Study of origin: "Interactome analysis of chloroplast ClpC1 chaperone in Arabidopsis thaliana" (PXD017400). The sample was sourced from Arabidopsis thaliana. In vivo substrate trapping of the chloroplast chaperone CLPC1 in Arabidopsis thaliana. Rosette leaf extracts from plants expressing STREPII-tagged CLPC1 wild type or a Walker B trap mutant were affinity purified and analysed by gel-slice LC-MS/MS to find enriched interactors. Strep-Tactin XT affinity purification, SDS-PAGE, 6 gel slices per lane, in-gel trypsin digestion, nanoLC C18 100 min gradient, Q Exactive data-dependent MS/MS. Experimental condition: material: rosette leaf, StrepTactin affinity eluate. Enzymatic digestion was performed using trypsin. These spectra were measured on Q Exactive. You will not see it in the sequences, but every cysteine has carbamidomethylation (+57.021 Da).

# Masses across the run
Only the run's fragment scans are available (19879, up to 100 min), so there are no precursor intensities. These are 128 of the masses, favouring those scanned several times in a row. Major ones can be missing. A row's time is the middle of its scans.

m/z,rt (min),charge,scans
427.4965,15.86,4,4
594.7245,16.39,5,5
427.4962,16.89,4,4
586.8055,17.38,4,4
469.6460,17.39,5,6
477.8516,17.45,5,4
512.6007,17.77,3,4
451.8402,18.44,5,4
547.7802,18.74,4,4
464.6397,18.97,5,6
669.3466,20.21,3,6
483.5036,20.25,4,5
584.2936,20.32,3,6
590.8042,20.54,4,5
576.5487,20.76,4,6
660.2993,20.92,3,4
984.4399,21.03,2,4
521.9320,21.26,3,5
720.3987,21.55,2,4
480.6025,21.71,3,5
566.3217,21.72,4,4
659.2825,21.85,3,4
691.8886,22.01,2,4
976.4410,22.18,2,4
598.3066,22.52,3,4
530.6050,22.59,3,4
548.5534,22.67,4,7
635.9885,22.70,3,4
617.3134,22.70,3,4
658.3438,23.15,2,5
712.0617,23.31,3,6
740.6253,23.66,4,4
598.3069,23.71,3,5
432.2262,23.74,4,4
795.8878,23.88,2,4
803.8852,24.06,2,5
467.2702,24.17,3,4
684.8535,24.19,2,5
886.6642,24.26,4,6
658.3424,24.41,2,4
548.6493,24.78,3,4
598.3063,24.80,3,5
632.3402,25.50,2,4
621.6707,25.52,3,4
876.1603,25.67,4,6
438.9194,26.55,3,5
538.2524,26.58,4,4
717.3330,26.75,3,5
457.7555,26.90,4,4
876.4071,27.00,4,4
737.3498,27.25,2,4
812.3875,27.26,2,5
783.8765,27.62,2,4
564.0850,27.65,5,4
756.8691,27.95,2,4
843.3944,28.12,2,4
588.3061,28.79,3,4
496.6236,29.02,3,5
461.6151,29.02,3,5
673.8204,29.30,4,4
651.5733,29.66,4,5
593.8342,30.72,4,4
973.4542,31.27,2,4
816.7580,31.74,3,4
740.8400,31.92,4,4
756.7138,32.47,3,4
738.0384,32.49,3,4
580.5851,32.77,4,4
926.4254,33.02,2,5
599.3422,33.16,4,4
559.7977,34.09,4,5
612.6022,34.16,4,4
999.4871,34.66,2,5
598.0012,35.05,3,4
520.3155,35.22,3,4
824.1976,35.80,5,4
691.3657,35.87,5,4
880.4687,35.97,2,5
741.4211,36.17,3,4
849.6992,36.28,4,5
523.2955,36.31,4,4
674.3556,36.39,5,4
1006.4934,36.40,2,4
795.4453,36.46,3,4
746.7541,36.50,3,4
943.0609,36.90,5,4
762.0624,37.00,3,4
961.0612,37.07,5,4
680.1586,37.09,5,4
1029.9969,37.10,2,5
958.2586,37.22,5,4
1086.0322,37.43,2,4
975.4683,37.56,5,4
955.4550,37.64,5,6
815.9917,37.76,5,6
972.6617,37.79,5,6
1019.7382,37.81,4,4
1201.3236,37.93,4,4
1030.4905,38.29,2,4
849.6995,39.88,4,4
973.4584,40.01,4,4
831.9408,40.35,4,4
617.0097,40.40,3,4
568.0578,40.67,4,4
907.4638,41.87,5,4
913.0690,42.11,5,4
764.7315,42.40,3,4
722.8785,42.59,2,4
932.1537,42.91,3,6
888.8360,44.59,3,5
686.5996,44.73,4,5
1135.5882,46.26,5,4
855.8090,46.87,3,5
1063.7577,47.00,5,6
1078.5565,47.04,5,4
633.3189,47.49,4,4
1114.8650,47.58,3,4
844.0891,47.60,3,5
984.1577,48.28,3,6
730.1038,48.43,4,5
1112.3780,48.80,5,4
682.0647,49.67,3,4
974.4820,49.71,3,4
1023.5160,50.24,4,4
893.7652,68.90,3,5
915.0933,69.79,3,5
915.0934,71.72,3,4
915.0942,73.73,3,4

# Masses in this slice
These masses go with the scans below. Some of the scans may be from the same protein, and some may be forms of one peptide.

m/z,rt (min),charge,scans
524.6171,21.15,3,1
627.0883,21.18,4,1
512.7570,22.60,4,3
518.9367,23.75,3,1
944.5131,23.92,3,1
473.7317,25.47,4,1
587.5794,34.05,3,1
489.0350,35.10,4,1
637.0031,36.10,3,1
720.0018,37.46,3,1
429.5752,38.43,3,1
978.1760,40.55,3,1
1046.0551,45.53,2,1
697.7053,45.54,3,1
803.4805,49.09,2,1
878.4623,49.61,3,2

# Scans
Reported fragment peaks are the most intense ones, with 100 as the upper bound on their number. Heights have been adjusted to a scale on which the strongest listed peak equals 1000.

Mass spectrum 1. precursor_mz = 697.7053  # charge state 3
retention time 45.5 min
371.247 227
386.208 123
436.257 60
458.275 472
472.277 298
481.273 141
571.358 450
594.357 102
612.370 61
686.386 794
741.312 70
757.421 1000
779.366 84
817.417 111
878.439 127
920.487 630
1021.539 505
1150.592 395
Peak annotations: y(3) +PVR = 371.247, y(4) +S = 458.275, y(5) +I = 571.358, y(6) +D = 686.386, y(7) +A = 757.421, y(8) +Y = 920.487, y(9) +T = 1021.539, y(10) +E = 1150.592, b(4) = 386.208, b(6) +LL = 612.370, b(5)-H2O = 481.273, b(6)-H2O = 594.357
Possible sequences:
- GINTLLSLEETYADISPVR	0.99
Source protein: CDK5RAP1-like protein (At4g36390, Q8H0V1)

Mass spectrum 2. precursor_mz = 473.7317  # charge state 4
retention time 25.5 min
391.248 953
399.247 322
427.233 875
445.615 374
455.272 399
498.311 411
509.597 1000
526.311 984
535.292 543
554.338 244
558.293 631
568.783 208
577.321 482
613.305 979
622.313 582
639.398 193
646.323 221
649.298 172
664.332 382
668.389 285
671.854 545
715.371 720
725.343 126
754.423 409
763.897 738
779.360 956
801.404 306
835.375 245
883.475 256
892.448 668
Peak annotations: y(4) = 577.321, y(6) +SH = 801.404, y(9)^2+ +ADK = 558.293, y(10)^2+ +Q = 622.313, y(11)^2+ +V = 671.854, y(12)^2+ +S = 715.371, y(13)^2+ +P = 763.897, y(13)^3+ = 509.597, y(10)-H2O^2+ = 613.305, b(12)-H2O^2+ = 649.298
Possible sequences:
- YSDPSVQADKSHWPFK	0.90
Source protein: Heat shock 70 kDa protein 4 (HSP70-4, Q9LHA8)

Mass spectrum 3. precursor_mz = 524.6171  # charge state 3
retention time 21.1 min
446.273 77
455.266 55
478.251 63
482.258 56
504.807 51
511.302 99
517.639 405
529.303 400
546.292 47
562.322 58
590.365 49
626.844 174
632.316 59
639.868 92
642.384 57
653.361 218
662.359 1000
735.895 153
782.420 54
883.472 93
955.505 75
Peak annotations: y(8)^2+ = 504.807, y(9)^2+ +D = 562.322, y(10)^2+ +E = 626.844, y(11)^2+ +A = 662.359, y(12)^2+ +F = 735.895, y(11)-H2O^2+ = 653.361
Possible sequences:
- TFAEDRTHNLIVR	0.90
Source protein: 26S proteasome non-ATPase regulatory subunit 3 homolog B (RPN3B, Q9LQR8)

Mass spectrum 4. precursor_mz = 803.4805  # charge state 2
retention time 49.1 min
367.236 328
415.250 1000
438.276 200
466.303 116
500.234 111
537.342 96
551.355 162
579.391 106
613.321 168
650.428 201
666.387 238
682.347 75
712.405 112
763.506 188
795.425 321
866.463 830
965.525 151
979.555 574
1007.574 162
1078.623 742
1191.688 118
Peak annotations: y(4) = 415.250, b(4) = 367.236, b(5) +V = 466.303, b(6) +I = 579.391, b(7) +A = 650.428, b(8) +L = 763.506, b(10) +DE = 1007.574, b(11) +A = 1078.623, b(12) +I = 1191.688, PGVIAL internal = 551.355
Possible sequences:
- VLPGVIALDEAIPVTV	0.99
Source protein: Phosphoglycerate kinase 1, chloroplastic (PGK1, Q9LD57)

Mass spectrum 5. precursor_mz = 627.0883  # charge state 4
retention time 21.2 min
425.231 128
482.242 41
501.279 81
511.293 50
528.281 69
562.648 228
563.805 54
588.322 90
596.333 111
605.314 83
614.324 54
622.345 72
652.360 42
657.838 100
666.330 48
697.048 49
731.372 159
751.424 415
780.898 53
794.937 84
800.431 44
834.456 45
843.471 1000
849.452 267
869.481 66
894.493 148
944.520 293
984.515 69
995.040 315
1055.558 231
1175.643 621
Peak annotations: y(7) = 849.452, y(7)^2+ = 425.231, y(10) +PTK = 1175.643, y(10)^2+ = 588.322, y(11)^2+ +K = 652.360, y(13)^2+ +PT = 751.424, y(13)^3+ = 501.279, y(14)^2+ +S = 794.937, y(15)^2+ +P = 843.471, y(15)^3+ = 562.648, y(16)^3+ +T = 596.333, y(17)^2+ +T = 944.520, y(18)^2+ +T = 995.040, y(15)-H2O^2+ = 834.456, PSPTK internal = 511.293
Possible sequences:
- TTTNVTTTPSPTKPTKPETFISR	0.90
Source protein: Acetolactate synthase, chloroplastic (ALS, P17597)

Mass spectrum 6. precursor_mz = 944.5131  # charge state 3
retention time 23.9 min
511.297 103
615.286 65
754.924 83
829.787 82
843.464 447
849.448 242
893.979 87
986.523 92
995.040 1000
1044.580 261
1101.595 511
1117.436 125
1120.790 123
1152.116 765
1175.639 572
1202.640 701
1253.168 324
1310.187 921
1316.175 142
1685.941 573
Compared with scan 5, the neutral mass is about 326.19 Da heavier. Recurring here: that scan's y(7), y(10) and y(18)^2+.
Peak annotations: y(7) = 849.448, y(10) +PTK = 1175.639, y(15) = 1685.941, y(16)^2+ +T = 893.979, y(18)^2+ +TT = 995.040, y(19)^2+ +V = 1044.580, y(20)^2+ +N = 1101.595, y(21)^2+ +T = 1152.116, y(22)^2+ +T = 1202.640, y(23)^2+ +T = 1253.168, y(24)^2+ +N = 1310.187, b(8) = 843.464, y(18)-NH3^2+ = 986.523, b(5)-H2O = 511.297
Possible sequences:
- VLNTTTNVTTTPSPTKPTKPETFISR	0.90
Source protein: Acetolactate synthase, chloroplastic (ALS, P17597)

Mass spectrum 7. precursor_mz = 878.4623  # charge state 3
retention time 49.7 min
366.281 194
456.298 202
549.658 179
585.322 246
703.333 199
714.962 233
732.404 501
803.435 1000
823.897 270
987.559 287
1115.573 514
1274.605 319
Peak annotations: y(4) = 456.298, y(6) +FE = 732.404, y(7) +A = 803.435, y(9) +AI = 987.559, b(10) = 1115.573, b(15)^2+ = 823.897
Possible sequences:
- SATIEGIEKWPYEAAAIAFEAIPR	0.60
Source protein: T-complex protein 1 subunit gamma (CCT3, Q84WV1), if the peptide is right

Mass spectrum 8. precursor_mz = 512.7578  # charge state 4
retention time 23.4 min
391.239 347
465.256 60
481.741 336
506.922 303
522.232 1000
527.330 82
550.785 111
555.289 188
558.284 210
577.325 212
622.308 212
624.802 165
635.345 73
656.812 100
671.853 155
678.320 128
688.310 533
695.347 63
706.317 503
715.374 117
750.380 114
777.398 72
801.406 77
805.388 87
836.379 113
Relative to scan 2, this peptide measures about 156.10 Da heavier. Shared peaks include scan 2's y(6), y(9)^2+, y(10)^2+, y(11)^2+ and y(12)^2+.
Peak annotations: y(3) +PFK = 391.239, y(6) +SHW = 801.406, y(7)^2+ +K = 465.256, y(9)^2+ +AD = 558.284, y(10)^2+ +Q = 622.308, y(11)^2+ +V = 671.853, y(12)^2+ +S = 715.374, b(4) = 522.232, b(6) +PS = 706.317, b(7) +V = 805.388, b(6)-H2O = 688.310, a(6) = 678.320
Possible sequences:
- RYSDPSVQADKSHWPFK	0.99
Source protein: Heat shock 70 kDa protein 4 (HSP70-4, Q9LHA8)

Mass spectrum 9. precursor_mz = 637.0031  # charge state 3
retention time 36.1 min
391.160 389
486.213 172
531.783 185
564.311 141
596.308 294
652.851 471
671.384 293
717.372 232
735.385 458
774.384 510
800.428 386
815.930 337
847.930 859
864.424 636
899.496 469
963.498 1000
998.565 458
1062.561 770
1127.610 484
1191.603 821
Peak annotations: y(6) = 735.385, y(7) +E = 864.424, y(8) +V = 963.498, y(9) +V = 1062.561, y(9)^2+ = 531.783, y(10) +E = 1191.603, y(10)^2+ = 596.308, y(11)^2+ +L = 652.851, y(12)^2+ +E = 717.372, y(13)^2+ +N = 774.384, y(14)^2+ +F = 847.930, y(6)-CH4SO = 671.384, y(7)-CH4SO = 800.428, y(8)-CH4SO = 899.496, y(9)-CH4SO = 998.565, y(10)-CH4SO = 1127.610, y(10)-CH4SO^2+ = 564.311, y(14)-CH4SO^2+ = 815.930, FNE internal = 391.160
Possible sequences:
- TLFNELEVVEGM(ox)KLDR	0.45
- TLFNELEVVEGM(ox)KIDR	0.45
I/L variants: identical fragment masses.
Source protein: Chaperonin CPN60-like 1, mitochondrial (At2g33210, Q8L7B5) (or a close relative)

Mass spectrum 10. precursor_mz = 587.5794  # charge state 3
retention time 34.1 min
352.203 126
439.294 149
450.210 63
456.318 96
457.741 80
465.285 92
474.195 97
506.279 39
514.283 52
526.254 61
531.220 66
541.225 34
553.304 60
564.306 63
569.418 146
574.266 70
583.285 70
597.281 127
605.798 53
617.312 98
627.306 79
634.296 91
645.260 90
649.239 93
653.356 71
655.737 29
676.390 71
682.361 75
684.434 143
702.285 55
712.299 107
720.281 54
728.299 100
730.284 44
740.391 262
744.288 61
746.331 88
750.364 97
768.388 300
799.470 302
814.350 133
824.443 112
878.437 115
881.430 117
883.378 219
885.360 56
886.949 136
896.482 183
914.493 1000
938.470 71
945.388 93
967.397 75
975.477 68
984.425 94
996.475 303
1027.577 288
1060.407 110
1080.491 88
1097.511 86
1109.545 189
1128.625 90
Peak annotations: no ion series assigned
Possible sequences: no confident match

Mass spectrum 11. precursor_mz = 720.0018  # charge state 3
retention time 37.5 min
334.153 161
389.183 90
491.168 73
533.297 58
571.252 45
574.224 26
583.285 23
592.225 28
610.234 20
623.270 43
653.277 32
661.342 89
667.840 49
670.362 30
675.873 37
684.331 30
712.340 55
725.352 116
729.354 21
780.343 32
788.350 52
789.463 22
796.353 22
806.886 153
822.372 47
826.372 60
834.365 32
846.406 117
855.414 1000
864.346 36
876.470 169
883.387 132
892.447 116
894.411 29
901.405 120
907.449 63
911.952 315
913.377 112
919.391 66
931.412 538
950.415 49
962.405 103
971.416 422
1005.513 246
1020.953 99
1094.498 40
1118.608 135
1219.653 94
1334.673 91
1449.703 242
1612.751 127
Peak annotations: no ion series assigned
Possible sequences: no confident match

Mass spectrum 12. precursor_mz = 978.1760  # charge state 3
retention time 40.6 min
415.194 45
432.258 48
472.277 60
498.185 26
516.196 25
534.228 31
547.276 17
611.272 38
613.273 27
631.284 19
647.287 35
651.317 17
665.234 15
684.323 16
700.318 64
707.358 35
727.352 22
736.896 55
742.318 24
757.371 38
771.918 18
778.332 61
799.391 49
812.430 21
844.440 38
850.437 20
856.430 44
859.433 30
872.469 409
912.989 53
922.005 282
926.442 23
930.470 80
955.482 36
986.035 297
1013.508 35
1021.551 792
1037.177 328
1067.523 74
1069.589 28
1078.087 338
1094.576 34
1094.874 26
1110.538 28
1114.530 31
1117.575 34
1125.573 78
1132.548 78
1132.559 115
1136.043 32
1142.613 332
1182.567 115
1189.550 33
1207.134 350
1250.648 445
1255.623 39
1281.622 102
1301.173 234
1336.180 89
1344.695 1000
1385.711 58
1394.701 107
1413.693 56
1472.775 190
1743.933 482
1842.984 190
Peak annotations: y(14) = 1472.775, y(14)^2+ = 736.896, y(17) +GTI = 1743.933, y(17)^2+ = 872.469, y(18) +V = 1842.984, y(18)^2+ = 922.005, y(19)^2+ +Q = 986.035, y(20)^2+ +A = 1021.551, y(21)^2+ +I = 1078.087, y(22)^2+ +E = 1142.613, y(23)^2+ +E = 1207.134, y(24)^2+ +S = 1250.648, y(25)^2+ +T = 1301.173, y(26)^2+ +S = 1344.695, b(7) = 778.332, y(18)-H2O^2+ = 912.989, y(21)-NH3^2+ = 1069.589, y(26)-NH3^2+ = 1336.180, b(6)-H2O = 631.284
Possible sequences:
- MISTSEEIAQVGTISANGDREIGELIAK	0.90
Source protein: Chaperonin CPN60-like 1, mitochondrial (At2g33210, Q8L7B5)

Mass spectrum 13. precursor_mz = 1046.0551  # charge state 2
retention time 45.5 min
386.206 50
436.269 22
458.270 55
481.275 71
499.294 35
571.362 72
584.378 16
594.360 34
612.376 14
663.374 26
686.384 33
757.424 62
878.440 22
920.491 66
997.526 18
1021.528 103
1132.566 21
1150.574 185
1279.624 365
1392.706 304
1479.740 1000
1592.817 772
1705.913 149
Same neutral mass as scan 1, at another charge and at about the same time. The peaks in common include that scan's b(6), y(4), y(5), y(6), y(7), y(8), y(9) and y(10).
Peak annotations: y(4) = 458.270, y(5) +I = 571.362, y(6) +D = 686.384, y(7) +A = 757.424, y(8) +Y = 920.491, y(9) +T = 1021.528, y(10) +E = 1150.574, y(11) +E = 1279.624, y(12) +L = 1392.706, y(13) +S = 1479.740, y(14) +L = 1592.817, y(15) +L = 1705.913, b(4) = 386.206, b(5) +L = 499.294, b(6) +L = 612.376, y(10)-H2O = 1132.566, b(5)-H2O = 481.275, b(6)-H2O = 594.360, a(6) = 584.378
Possible sequences:
- GINTLLSLEETYADISPVR	0.99
Source protein: CDK5RAP1-like protein (At4g36390, Q8H0V1)

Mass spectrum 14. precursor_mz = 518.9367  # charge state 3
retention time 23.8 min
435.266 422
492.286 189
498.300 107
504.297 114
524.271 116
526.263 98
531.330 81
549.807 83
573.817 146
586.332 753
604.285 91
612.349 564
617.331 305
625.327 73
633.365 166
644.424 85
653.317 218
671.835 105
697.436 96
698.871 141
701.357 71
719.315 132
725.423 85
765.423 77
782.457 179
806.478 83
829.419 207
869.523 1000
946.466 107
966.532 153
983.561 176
Peak annotations: y(4) = 531.330, y(7) +PQI = 869.523, y(7)^2+ = 435.266, y(8) +N = 983.561, y(8)^2+ = 492.286, y(9)^2+ +Y = 573.817, y(10)^2+ +S = 617.331, y(11)^2+ +Y = 698.871, y(8)-NH3 = 966.532
Possible sequences:
- SAYSYNPQIKDLR	0.99
Source protein: Pentatricopeptide repeat-containing protein At5g46580, chloroplastic (At5g46580, Q9LS25)

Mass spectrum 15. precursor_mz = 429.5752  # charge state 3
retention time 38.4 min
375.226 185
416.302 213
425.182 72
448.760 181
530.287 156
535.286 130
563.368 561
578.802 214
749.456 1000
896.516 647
Peak annotations: y(3) +LKR = 416.302, y(4) +F = 563.368, y(5) +W = 749.456, y(5)^2+ = 375.226, y(6) +F = 896.516, y(6)^2+ = 448.760, y(7)^2+ +Y = 530.287, y(8)-NH3^2+ = 578.802, NYF internal = 425.182
Possible sequences:
- LNYFWFLKR	0.99
Source protein: CDK5RAP1-like protein (At4g36390, Q8H0V1)

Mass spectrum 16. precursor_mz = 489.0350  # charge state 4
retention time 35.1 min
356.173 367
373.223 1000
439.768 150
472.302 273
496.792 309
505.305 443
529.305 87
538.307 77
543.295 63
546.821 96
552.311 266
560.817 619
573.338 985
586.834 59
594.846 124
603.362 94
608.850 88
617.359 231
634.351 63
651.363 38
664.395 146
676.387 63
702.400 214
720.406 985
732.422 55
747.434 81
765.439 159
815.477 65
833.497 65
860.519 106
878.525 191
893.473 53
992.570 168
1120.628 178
Peak annotations: y(3) +PTR = 373.223, y(5) +TV = 573.338, y(6) +F = 720.406, y(7) +L = 833.497, y(9)^2+ +NQ = 538.307, y(10)^2+ +I = 594.846, b(5) = 664.395, b(6) +T = 765.439, b(7) +I = 878.525, b(7)^2+ = 439.768, b(8) +N = 992.570, b(8)^2+ = 496.792, b(9) +Q = 1120.628, b(9)^2+ = 560.817, b(10)^2+ +L = 617.359, y(6)-H2O = 702.400, y(7)-H2O = 815.477, b(6)-H2O = 747.434, b(7)-H2O = 860.519, b(9)-NH3^2+ = 552.311, b(10)-NH3^2+ = 608.850, b(12)-H2O^2+ = 732.422
Possible sequences:
- VKHWITINQLFTVPTR	0.99
Source protein: Myrosinase 2 (TGG2, Q9C5C2)

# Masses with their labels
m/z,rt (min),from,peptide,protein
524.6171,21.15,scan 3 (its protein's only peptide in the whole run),TFAEDRTHNLIVR,RPN3B (rests on one peptide)
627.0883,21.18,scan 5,TTTNVTTTPSPTKPTKPETFISR,ALS
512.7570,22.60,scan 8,RYSDPSVQADKSHWPFK,HSP70-4
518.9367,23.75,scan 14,SAYSYNPQIKDLR,At5g46580
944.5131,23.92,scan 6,VLNTTTNVTTTPSPTKPTKPETFISR,ALS
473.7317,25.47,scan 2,YSDPSVQADKSHWPFK,HSP70-4
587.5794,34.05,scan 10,not assigned,-
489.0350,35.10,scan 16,VKHWITINQLFTVPTR,TGG2
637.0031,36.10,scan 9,TLFNELEVVEGM(ox)KLDR (I or L uncertain),At2g33210 (or a close relative)
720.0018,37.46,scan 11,not assigned,-
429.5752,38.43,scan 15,LNYFWFLKR,At4g36390
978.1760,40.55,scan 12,MISTSEEIAQVGTISANGDREIGELIAK,At2g33210
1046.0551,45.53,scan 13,GINTLLSLEETYADISPVR,At4g36390
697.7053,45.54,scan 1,GINTLLSLEETYADISPVR,At4g36390
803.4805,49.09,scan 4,VLPGVIALDEAIPVTV,PGK1
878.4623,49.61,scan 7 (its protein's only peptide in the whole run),SATIEGIEKWPYEAAAIAFEAIPR (uncertain),"CCT3, if the peptide is right (rests on one peptide)"

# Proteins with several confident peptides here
- Scans 1, 13 and 15: 2 peptides of CDK5RAP1-like protein (At4g36390, Q8H0V1). These scans cover residues 189-197 and 262-280 of its 640 residues.
- Scans 2 and 8: 2 peptides of Heat shock 70 kDa protein 4 (HSP70-4, Q9LHA8). These scans cover residues 80-96 of its 650 residues.
- Scans 5 and 6: 2 peptides of Acetolactate synthase, chloroplastic (ALS, P17597). These scans cover residues 65-90 of its 670 residues.
- Scans 9 and 12: 2 peptides of Chaperonin CPN60-like 1, mitochondrial (At2g33210, Q8L7B5). These scans cover residues 168-195 and 213-228 of its 585 residues. 1 of the peptides could also come from a close relative.